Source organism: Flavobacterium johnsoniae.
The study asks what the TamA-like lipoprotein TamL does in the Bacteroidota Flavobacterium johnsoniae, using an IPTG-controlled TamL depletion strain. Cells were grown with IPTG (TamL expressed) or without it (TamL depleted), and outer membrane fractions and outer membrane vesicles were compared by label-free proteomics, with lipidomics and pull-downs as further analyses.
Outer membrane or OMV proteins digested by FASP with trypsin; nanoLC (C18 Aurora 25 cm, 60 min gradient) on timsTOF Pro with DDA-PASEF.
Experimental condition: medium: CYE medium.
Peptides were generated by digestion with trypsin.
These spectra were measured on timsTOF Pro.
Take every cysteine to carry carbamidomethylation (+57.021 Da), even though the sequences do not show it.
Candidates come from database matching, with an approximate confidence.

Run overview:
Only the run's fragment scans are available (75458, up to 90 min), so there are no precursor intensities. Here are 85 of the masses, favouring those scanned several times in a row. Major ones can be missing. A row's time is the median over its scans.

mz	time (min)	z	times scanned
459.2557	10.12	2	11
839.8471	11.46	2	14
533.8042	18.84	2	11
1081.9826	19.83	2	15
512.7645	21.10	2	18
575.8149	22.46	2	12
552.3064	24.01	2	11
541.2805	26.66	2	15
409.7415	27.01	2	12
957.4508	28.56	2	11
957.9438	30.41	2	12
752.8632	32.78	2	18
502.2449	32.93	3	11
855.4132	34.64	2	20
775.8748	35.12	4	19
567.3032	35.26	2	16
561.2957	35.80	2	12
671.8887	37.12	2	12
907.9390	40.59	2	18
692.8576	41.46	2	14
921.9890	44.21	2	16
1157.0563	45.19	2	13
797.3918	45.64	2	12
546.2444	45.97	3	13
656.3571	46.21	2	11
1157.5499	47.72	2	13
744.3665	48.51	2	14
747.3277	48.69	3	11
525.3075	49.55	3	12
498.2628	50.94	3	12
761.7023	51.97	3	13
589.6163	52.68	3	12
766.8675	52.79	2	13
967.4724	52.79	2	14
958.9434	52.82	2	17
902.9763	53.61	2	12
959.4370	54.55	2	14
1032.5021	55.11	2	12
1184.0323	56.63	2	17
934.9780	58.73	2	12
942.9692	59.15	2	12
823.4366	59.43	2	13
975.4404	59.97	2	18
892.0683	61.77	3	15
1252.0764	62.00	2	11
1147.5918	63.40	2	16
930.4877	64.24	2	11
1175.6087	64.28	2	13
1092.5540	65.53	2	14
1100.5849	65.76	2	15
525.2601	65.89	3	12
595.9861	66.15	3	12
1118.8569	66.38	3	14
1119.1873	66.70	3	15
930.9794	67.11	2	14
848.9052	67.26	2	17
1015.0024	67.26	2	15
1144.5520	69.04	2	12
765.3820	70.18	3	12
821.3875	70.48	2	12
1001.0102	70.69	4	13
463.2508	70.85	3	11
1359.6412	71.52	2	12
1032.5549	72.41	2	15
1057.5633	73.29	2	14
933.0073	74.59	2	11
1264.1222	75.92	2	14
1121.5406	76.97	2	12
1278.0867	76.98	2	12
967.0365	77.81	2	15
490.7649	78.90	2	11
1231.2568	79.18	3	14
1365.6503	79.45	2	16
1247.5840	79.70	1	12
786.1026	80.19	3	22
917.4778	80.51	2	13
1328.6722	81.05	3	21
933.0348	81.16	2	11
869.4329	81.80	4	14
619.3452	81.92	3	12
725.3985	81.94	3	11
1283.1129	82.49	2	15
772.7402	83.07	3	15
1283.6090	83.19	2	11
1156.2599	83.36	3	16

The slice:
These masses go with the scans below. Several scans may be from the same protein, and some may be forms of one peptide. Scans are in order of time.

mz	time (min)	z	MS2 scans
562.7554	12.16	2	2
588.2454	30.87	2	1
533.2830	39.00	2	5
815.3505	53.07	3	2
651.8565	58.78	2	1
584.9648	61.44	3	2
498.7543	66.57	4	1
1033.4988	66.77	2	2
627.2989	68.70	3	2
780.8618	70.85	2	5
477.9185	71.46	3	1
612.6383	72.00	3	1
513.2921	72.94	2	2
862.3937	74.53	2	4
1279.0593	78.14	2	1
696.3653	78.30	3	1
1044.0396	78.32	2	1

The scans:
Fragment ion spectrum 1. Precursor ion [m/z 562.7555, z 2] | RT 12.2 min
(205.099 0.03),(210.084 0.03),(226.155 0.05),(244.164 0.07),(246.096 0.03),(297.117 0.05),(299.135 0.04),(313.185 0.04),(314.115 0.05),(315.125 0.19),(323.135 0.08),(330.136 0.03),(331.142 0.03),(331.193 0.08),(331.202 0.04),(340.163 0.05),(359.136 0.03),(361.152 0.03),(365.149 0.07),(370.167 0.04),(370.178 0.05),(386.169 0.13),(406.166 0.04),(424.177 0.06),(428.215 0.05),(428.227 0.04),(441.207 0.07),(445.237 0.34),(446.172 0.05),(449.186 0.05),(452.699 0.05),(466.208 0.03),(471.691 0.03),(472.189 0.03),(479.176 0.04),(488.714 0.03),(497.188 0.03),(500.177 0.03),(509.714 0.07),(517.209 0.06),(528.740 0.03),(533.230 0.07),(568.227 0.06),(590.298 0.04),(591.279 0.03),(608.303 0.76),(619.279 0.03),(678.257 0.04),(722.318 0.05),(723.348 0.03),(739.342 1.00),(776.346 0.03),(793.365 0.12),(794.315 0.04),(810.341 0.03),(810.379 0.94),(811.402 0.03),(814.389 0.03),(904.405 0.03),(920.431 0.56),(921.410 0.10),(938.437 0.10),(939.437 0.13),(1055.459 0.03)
Ions assigned: 244.16 is y2; 331.20 is y3; 445.24 is y4; 608.30 is y5; 739.34 is y6; 370.18 is y6^2; 810.38 is y7; 938.44 is y8; 315.13 is b3; 386.17 is b4; 517.21 is b5; 794.32 is b7; 226.16 is y2-18; 313.19 is y3-18; 428.22 is y4-17; 590.30 is y5-18; 591.28 is y5-17; 722.32 is y6-17; 793.37 is y7-17; 920.43 is y8-18; 921.41 is y8-17; 297.12 is b3-18; 500.18 is b5-17; 299.14 is internal-NSP; 331.14 is internal-QAM; 446.17 is internal-DQAM
Peptide call: ADQAMYNSPK
Chance of being right: 99%
Competing matches: -

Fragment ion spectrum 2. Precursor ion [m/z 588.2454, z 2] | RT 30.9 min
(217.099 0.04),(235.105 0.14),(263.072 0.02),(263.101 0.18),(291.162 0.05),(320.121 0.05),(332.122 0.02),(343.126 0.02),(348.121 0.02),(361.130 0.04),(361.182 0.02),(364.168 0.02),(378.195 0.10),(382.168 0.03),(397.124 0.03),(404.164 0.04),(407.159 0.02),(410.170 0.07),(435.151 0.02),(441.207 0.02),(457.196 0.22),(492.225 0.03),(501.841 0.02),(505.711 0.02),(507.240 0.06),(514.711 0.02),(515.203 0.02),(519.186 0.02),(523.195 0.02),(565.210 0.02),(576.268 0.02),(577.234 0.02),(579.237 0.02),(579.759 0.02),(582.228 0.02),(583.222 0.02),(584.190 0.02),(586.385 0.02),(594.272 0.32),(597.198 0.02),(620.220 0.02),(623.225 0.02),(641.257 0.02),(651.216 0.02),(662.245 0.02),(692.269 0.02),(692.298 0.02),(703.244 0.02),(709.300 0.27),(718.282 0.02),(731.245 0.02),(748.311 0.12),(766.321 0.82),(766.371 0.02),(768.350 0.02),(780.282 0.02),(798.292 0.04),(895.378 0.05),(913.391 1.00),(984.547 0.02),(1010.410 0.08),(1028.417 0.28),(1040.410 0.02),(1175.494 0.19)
Ions assigned: 291.16 is y3; 378.20 is y4; 507.24 is y5; 594.27 is y6; 709.30 is y7; 766.32 is y8; 913.39 is y9; 457.20 is y9^2; 1028.42 is y10; 514.71 is y10^2; 263.10 is b2; 410.17 is b3; 798.29 is b7; 576.27 is y6-18; 692.27 is y7-17; 748.31 is y8-18; 895.38 is y9-18; 1010.41 is y10-18; 505.71 is y10-18^2; 780.28 is b7-18; 235.11 is a2; 579.24 is parent-18^2; 320.12 is internal-DFG; 435.15 is internal-DFGD
Peptide call: FDFGDSESGSK
Chance of being right: 99%
Competing matches: -

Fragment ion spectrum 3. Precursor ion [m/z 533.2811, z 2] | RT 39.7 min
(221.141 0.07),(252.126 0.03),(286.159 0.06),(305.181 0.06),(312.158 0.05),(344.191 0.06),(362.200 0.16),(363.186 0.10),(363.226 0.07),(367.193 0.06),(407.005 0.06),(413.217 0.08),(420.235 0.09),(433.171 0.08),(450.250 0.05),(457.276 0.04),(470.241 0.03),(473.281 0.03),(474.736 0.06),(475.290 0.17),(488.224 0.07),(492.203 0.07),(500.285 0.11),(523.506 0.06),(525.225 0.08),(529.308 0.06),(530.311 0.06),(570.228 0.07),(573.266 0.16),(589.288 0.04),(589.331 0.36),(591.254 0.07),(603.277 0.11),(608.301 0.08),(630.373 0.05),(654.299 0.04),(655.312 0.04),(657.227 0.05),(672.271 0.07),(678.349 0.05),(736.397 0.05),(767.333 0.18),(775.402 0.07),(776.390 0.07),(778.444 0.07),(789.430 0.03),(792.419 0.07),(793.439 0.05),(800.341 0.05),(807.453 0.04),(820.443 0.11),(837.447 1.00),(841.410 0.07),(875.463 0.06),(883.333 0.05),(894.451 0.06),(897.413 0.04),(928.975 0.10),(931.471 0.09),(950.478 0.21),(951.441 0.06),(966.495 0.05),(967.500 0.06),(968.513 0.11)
Ions assigned: 305.18 is y3; 362.20 is y4; 475.29 is y5; 589.33 is y6; 736.40 is y7; 837.45 is y8; 966.50 is y9; 344.19 is y4-18; 457.28 is y5-18; 286.16 is y6-18^2; 474.74 is y9-18^2; 312.16 is b3-18; 573.27 is b5-18
Peptide call: VETFNLGTGK
Chance of being right: 99%
Competing matches: -

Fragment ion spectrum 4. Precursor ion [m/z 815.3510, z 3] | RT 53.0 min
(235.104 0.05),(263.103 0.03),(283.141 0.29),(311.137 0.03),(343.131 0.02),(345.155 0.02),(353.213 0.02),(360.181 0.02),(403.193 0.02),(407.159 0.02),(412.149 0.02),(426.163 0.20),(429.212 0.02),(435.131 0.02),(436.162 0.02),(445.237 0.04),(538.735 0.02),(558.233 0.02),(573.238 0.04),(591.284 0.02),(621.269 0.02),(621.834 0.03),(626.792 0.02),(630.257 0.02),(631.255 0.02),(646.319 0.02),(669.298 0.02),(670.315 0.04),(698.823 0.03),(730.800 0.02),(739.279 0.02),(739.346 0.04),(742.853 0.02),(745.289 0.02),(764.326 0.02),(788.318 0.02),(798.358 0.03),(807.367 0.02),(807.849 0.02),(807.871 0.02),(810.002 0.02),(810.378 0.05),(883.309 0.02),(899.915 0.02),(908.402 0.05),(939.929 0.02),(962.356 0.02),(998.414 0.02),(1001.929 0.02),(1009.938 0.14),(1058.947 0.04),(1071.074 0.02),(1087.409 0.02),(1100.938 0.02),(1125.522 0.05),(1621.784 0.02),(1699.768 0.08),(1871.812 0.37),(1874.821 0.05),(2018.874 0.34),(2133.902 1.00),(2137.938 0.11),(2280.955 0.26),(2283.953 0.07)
Relative to scan 1, the neutral mass is about 1319.53 Da heavier. The peaks in common include that scan's y4, y6 and y7.
Ions assigned: 445.24 is y4; 739.35 is y6; 810.38 is y7; 626.79 is y11^2; 670.32 is y12^2; 698.82 is y13^2; 1699.77 is y16; 1871.81 is y18; 2018.87 is y19; 1009.94 is y19^2; 2133.90 is y20; 2280.96 is y21; 311.14 is b2; 426.16 is b3; 573.24 is b4; 630.26 is b5; 745.29 is b6; 1100.94 is b20^2; 591.28 is y5-17; 798.36 is y15-17^2; 1058.95 is y20-17^2; 1087.41 is b10-18; 283.14 is a2; 263.10 is internal-FD
Peptide call: YFDFGDSESGSKADQAMYNSPK
Chance of being right: 99%
Competing matches: -

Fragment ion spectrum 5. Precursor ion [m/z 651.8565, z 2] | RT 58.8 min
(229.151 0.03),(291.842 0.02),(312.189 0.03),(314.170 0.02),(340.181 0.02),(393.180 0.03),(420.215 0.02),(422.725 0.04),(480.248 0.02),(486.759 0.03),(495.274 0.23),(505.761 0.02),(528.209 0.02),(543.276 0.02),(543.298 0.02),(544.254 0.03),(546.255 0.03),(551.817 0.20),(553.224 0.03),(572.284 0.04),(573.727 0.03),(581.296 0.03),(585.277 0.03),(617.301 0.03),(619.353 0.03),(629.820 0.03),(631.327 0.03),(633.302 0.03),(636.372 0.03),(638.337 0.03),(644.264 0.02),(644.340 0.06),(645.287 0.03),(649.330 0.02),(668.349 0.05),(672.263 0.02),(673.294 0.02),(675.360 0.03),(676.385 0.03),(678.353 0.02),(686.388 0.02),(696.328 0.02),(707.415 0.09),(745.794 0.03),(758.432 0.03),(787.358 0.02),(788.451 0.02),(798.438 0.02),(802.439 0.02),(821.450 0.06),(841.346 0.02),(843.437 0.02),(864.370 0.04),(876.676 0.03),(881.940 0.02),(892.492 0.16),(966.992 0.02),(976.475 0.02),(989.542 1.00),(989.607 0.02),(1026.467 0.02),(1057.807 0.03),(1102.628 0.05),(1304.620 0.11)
Ions assigned: 636.37 is y5; 707.42 is y6; 821.45 is y7; 892.49 is y8; 989.54 is y9; 495.27 is y9^2; 1102.63 is y10; 551.82 is y10^2; 314.17 is b3; 619.35 is y5-17; 486.76 is y9-17^2; 543.30 is y10-17^2; 649.33 is b7-18
Peptide call: EALPANAQTFLK
Chance of being right: 99%
Competing matches: -

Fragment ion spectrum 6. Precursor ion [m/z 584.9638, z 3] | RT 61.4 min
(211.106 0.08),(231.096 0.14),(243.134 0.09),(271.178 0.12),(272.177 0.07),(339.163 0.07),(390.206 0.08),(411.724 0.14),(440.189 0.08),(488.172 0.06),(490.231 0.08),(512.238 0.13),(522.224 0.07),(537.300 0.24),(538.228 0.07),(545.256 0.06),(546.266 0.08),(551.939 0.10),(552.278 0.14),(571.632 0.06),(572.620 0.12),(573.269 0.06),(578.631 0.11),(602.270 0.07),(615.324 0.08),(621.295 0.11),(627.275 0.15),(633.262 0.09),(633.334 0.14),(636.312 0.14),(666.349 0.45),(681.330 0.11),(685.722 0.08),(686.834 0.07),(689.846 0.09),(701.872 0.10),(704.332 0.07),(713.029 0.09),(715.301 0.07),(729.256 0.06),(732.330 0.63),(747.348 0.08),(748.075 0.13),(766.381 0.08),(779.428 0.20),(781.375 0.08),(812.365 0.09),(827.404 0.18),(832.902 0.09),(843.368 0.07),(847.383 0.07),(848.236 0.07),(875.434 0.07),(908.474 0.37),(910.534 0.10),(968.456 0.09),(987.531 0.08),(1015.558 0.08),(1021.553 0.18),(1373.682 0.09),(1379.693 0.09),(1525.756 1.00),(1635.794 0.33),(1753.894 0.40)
Ions assigned: 537.30 is y4; 666.35 is y5; 779.43 is y6; 908.47 is y7; 1021.55 is y8; 689.85 is y11^2; 1525.76 is y12; 827.40 is y13^2; 551.94 is y13^3; 490.23 is b4; 732.33 is b6; 681.33 is y11-17^2; 1635.79 is y13-18; 211.11 is b2-17; 715.30 is b6-17; 704.33 is a6; 243.13 is internal-IE; 552.28 is y13^3+i
Peptide call: VQFDNQIEIEFDKK
Chance of being right: 99%
Competing matches: -

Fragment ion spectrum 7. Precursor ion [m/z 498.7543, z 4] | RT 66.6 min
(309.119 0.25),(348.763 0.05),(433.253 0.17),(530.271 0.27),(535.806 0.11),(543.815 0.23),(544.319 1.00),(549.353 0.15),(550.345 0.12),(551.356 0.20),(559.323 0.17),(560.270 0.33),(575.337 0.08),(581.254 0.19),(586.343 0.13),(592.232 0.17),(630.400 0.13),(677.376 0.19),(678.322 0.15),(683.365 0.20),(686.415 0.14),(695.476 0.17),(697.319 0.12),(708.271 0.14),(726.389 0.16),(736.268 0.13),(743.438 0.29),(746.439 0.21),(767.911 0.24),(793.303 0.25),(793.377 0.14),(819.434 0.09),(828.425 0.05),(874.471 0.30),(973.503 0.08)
Ions assigned: 549.35 is y4; 686.42 is y5; 743.44 is y6; 874.47 is y7; 543.82 is y9^2; 793.30 is b7; 433.25 is y3-17
Peptide call: GYANEEELIVMGHVFKR
Chance of being right: 90%
Competing matches: -

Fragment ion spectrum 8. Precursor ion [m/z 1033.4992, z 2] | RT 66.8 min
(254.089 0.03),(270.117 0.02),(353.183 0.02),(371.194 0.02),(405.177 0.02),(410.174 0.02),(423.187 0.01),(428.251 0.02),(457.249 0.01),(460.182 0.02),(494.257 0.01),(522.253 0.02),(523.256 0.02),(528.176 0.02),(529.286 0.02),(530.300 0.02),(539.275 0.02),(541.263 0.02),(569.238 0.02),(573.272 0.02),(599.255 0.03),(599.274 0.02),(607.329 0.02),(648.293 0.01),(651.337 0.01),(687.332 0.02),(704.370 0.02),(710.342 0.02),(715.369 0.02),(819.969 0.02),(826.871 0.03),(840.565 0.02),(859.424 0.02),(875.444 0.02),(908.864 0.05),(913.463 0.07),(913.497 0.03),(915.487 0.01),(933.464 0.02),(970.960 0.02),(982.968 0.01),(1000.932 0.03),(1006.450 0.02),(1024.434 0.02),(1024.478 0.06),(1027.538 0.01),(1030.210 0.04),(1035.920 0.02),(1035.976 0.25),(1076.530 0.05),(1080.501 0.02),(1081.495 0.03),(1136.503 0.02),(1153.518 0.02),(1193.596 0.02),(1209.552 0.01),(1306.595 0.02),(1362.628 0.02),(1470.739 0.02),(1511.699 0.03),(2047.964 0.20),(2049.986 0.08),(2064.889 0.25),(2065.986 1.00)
Ions assigned: 715.37 is y7; 913.46 is y9; 457.25 is y9^2; 1076.53 is y10; 1362.63 is y13; 371.19 is b3; 704.37 is b6; 1153.52 is b10; 353.18 is b3-18; 539.28 is b5-18; 687.33 is b6-17; 1136.50 is b10-17; 1024.48 is parent-18^2; 2065.99 is parent
Peptide call: QELSVFGNDYPTPDGTAVR
Chance of being right: 90%
Competing matches: -

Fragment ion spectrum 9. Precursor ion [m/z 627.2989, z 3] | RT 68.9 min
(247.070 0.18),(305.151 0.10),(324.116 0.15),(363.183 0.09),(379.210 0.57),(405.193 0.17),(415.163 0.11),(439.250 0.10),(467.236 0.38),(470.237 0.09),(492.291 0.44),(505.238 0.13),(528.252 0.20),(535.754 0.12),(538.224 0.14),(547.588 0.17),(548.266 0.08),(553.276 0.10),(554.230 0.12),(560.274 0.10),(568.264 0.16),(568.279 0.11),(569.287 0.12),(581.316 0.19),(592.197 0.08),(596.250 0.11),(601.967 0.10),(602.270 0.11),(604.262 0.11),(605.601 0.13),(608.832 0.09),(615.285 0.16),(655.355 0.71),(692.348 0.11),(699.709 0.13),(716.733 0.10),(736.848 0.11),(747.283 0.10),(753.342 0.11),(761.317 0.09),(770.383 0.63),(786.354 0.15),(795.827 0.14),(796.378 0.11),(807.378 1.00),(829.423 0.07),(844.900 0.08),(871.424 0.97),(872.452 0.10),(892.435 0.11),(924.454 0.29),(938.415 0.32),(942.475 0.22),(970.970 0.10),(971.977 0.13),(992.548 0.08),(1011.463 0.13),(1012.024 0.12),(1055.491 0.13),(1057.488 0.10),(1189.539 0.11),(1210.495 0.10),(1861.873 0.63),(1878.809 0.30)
Ions assigned: 379.21 is y3; 492.29 is y4; 655.36 is y5; 770.38 is y6; 871.42 is y7; 942.48 is y8; 467.24 is b3; 692.35 is b5; 807.38 is b6; 938.42 is b7; 505.24 is b8^2; 753.34 is y6-17; 924.45 is y8-18; 1055.49 is y9-18; 528.25 is y9-18^2; 604.26 is b10-18^2; 439.25 is a3
Peptide call: RYFPQDMATDYIGFR
Chance of being right: 99%
Competing matches: -

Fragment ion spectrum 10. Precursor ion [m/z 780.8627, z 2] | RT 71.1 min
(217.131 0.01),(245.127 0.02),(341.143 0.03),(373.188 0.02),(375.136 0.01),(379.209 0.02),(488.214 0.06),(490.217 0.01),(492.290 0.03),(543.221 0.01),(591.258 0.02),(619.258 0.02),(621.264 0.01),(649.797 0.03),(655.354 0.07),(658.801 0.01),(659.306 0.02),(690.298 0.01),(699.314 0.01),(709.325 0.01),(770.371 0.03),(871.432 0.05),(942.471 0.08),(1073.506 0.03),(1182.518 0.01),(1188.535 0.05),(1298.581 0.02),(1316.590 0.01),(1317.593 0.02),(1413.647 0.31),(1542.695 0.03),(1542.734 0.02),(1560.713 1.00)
Compared with scan 9, the neutral mass is about 319.16 Da lighter. The peaks in common include that scan's y3, y4, y5, y6, y7 and y8. Moved by the same mass: that scan's b5 to 373.19 (b3 here), b6 to 488.21 (b4 here), b7 to 619.26 (b5 here).
Ions assigned: 379.21 is y3; 492.29 is y4; 655.35 is y5; 770.37 is y6; 871.43 is y7; 942.47 is y8; 1073.51 is y9; 1188.54 is y10; 1316.59 is y11; 658.80 is y11^2; 1413.65 is y12; 245.13 is b2; 373.19 is b3; 488.21 is b4; 619.26 is b5; 690.30 is b6; 1182.52 is b10; 1298.58 is y11-18; 649.80 is y11-18^2; 217.13 is a2; 591.26 is a5; 1560.71 is parent; 341.14 is internal-PQD; 375.14 is internal-QDM; 543.22 is internal-PQDMA; 1317.59 is y11+i
Peptide call: FPQDMATDYIGFR
Chance of being right: 99%
Competing matches: -

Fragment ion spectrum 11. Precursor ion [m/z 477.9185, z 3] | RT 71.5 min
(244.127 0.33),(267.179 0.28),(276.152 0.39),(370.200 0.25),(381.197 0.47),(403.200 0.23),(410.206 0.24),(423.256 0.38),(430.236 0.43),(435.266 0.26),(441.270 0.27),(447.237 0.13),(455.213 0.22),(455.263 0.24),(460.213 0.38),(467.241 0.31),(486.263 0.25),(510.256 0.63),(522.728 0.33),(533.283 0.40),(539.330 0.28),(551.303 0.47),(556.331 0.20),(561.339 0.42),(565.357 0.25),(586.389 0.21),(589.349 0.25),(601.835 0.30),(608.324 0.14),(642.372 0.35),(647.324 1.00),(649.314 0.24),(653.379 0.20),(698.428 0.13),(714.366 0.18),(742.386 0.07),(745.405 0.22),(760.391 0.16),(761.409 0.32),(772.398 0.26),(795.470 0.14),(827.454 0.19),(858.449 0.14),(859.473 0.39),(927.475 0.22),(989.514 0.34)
Ions assigned: 276.15 is y2; 510.26 is y4; 647.32 is y5; 760.39 is y6; 859.47 is y7; 430.24 is y7^2; 551.30 is y9^2; 742.39 is y6-18; 441.27 is internal-VLEV
Peptide call: GSSVLEVIHSFEK
Chance of being right: 99%
Competing matches: -

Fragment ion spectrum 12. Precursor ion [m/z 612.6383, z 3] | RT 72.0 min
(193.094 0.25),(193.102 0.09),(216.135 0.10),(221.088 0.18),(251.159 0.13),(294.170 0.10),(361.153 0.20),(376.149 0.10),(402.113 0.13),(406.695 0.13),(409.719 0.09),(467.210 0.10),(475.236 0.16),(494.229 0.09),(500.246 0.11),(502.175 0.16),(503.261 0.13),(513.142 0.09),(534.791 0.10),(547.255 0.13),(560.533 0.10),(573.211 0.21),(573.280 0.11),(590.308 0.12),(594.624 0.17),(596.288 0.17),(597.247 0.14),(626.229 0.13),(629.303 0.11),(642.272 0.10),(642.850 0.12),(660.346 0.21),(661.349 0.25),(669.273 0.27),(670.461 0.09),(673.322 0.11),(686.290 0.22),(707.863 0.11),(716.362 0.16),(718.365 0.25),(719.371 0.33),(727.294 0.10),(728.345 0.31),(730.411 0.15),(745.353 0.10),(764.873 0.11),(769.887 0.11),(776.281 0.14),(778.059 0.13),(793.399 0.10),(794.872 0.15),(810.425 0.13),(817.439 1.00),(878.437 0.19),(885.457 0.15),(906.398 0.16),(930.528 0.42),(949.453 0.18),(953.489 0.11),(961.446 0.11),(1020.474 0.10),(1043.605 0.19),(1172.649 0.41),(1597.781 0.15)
Ions assigned: 294.17 is y5^2; 718.37 is y6; 817.44 is y7; 930.53 is y8; 1043.61 is y9; 1172.65 is y10; 221.09 is b2; 906.40 is b8; 1597.78 is y14-18; 776.28 is b7-17; 193.09 is a2; 502.18 is internal-NEEE
Peptide call: GYANEEELIVMGHVFK
Chance of being right: 90%
Competing matches: -

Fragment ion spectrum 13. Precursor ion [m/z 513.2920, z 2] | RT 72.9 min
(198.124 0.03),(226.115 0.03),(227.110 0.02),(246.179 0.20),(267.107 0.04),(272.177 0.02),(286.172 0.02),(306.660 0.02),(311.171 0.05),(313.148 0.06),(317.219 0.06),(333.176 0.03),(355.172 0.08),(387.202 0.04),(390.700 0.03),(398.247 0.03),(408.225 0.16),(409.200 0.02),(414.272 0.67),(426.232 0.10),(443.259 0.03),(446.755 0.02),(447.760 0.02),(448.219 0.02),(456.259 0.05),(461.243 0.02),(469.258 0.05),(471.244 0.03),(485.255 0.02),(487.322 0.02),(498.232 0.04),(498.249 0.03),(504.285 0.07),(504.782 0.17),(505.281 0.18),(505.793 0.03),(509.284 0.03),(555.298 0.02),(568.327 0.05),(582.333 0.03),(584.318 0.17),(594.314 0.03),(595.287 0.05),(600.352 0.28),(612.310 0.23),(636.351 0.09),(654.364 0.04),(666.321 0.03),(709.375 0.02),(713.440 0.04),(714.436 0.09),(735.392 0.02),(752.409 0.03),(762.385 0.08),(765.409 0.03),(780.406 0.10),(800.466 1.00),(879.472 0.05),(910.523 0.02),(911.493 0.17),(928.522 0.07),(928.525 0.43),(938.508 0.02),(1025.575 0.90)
Ions assigned: no ion series assigned
Peptide call: not identified

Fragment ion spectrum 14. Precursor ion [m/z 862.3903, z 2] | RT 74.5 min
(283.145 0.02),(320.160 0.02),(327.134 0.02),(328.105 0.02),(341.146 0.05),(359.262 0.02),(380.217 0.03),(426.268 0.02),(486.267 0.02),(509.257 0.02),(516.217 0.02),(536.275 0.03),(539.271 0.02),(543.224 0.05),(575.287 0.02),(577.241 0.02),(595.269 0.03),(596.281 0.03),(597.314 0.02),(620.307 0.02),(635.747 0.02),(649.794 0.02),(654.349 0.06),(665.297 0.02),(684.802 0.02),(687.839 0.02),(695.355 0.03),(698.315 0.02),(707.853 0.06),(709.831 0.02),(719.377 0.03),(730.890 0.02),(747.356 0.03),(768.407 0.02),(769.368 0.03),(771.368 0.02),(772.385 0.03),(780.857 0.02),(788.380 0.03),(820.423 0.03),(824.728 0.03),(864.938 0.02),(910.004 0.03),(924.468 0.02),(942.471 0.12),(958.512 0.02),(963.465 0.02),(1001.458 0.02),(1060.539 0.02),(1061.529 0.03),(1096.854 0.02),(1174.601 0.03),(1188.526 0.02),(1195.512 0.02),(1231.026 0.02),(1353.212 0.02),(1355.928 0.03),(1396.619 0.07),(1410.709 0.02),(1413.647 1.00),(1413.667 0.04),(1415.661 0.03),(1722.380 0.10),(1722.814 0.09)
Against scan 10, the neutral mass is about 163.06 Da heavier. Recurring here: that scan's y8, y10 and y12.
Ions assigned: 942.47 is y8; 1188.53 is y10; 1413.65 is y12; 780.86 is y13^2; 924.47 is y8-18; 649.79 is y11-18^2; 1396.62 is y12-17; 698.32 is y12-18^2; 283.15 is a2; 341.15 is internal-PQD; 543.22 is internal-PQDMA
Peptide call: YFPQDMATDYIGFR
Chance of being right: 90%
Competing matches: -

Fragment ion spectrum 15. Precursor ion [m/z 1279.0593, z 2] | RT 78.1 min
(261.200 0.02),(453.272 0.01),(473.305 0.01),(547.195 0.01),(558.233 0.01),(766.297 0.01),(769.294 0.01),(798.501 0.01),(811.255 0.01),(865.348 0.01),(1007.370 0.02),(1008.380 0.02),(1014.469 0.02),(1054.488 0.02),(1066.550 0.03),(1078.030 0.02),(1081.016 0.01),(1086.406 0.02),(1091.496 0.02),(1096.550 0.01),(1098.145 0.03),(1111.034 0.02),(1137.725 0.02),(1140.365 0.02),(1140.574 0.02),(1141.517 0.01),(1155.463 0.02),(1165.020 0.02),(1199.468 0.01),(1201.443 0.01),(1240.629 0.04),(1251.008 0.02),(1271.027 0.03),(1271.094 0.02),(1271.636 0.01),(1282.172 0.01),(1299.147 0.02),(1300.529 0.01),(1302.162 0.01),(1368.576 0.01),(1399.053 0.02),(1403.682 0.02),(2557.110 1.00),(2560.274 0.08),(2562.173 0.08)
Ions assigned: 1054.49 is y8; 1141.52 is y9; 1403.68 is y11; 1165.02 is y19^2; 1007.37 is b9; 1008.38 is b9+i
Peptide call: NNMGEENAFFYVSSSEWNLYR
Chance of being right: 90%
Competing matches: -

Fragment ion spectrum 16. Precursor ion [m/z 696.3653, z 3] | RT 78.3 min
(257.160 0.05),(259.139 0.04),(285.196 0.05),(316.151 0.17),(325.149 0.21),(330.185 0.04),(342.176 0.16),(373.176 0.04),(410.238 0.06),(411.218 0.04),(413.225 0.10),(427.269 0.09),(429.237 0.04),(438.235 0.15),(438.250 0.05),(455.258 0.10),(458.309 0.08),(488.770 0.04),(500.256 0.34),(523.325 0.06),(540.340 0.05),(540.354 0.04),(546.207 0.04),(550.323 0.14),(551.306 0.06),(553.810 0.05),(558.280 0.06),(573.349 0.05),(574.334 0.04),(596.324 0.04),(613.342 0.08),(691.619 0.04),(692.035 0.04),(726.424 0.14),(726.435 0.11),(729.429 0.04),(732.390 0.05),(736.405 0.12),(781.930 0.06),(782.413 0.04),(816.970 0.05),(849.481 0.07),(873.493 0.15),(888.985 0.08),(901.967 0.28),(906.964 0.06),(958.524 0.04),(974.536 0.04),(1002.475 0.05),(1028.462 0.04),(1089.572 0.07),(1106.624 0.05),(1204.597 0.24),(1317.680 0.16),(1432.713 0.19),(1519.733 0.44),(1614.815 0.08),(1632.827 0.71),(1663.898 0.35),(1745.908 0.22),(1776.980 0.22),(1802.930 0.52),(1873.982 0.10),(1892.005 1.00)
Ions assigned: 413.23 is y3; 500.26 is y4; 613.34 is y5; 726.42 is y6; 873.49 is y7; 974.54 is y8; 1089.57 is y9; 1204.60 is y10; 1317.68 is y11; 1432.71 is y12; 1519.73 is y13; 1632.83 is y14; 1745.91 is y15; 1802.93 is y16; 901.97 is y16^2; 342.18 is b4; 455.26 is b5; 259.14 is y2-17; 596.32 is y5-17; 1614.82 is y14-18; 325.15 is b4-17; 438.24 is b5-17; 257.16 is a3; 427.27 is a5; 316.15 is internal-ISD; 429.24 is internal-IISD
Peptide call: GNLGIISDIDDTFLISHTR
Chance of being right: 98%
Competing matches: -

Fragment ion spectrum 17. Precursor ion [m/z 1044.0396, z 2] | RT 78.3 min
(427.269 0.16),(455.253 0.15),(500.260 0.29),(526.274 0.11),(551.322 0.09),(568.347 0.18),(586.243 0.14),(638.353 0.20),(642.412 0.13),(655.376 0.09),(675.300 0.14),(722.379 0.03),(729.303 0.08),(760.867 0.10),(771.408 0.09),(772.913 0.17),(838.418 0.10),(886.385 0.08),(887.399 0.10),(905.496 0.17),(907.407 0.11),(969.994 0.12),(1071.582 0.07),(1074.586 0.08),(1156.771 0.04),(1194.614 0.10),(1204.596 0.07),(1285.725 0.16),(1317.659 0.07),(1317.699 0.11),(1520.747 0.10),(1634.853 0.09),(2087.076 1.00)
The same neutral mass as scan 16, at another charge and at about the same time. Recurring here: that scan's b5, y4, y10 and y11.
Ions assigned: 500.26 is y4; 1204.60 is y10; 1317.70 is y11; 455.25 is b5; 568.35 is b6; 655.38 is b7; 551.32 is b6-17; 638.35 is b7-17; 427.27 is a5; 2087.08 is parent
Peptide call: GNLGIISDIDDTFLISHTR
Chance of being right: 90%
Competing matches: -

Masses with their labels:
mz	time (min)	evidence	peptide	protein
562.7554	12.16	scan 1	ADQAMYNSPK	gldJ
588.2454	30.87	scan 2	FDFGDSESGSK	gldJ
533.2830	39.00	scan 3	VETFNLGTGK	UDP-glucose 4-epimerase (A5FJ52)
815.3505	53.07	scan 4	YFDFGDSESGSKADQAMYNSPK	gldJ
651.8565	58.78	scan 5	EALPANAQTFLK	Putative beta-lactamase-inhibitor-like, PepSY-like (A0A1M5KIF4)
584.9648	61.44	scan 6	VQFDNQIEIEFDKK	Putative beta-lactamase-inhibitor-like, PepSY-like (A0A1M5KIF4)
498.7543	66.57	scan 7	GYANEEELIVMGHVFKR	Phosphatidate phosphatase APP1 catalytic domain-containing protein (A5FIS0)
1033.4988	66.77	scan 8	QELSVFGNDYPTPDGTAVR	UDP-glucose 4-epimerase (A5FJ52)
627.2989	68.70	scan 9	RYFPQDMATDYIGFR	gldJ
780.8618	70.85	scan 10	FPQDMATDYIGFR	gldJ
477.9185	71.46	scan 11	GSSVLEVIHSFEK	UDP-glucose 4-epimerase (A5FJ52)
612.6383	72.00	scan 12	GYANEEELIVMGHVFK	Phosphatidate phosphatase APP1 catalytic domain-containing protein (A5FIS0)
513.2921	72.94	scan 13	unknown	-
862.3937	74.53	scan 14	YFPQDMATDYIGFR	gldJ
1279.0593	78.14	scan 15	NNMGEENAFFYVSSSEWNLYR	Phosphatidate phosphatase APP1 catalytic domain-containing protein (A5FIS0)
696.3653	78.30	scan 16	GNLGIISDIDDTFLISHTR	Phosphatidate phosphatase APP1 catalytic domain-containing protein (A5FIS0)
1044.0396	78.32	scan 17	GNLGIISDIDDTFLISHTR	Phosphatidate phosphatase APP1 catalytic domain-containing protein (A5FIS0)

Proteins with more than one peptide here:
- Scans 1, 2, 4, 9, 10 and 14: 6 peptides of GldJ (gldJ, Q8KRM8). These scans cover residues 458-479 and 529-543 of its 561 residues.
- Scans 3, 8 and 11: 3 peptides of UDP-glucose 4-epimerase (Fjoh_1728, A5FJ52). These scans cover residues 213-231 and 259-281 of its 338 residues.
- Scans 5 and 6: 2 peptides of Putative beta-lactamase-inhibitor-like, PepSY-like (SAMN05444388_10388, A0A1M5KIF4). These scans cover residues 31-42 and 66-79 of its 147 residues.
- Scans 7, 12, 15, 16 and 17: 4 peptides of Phosphatidate phosphatase APP1 catalytic domain-containing protein (Fjoh_1861, A5FIS0). These scans cover residues 10-26, 116-134 and 170-190 of its 320 residues.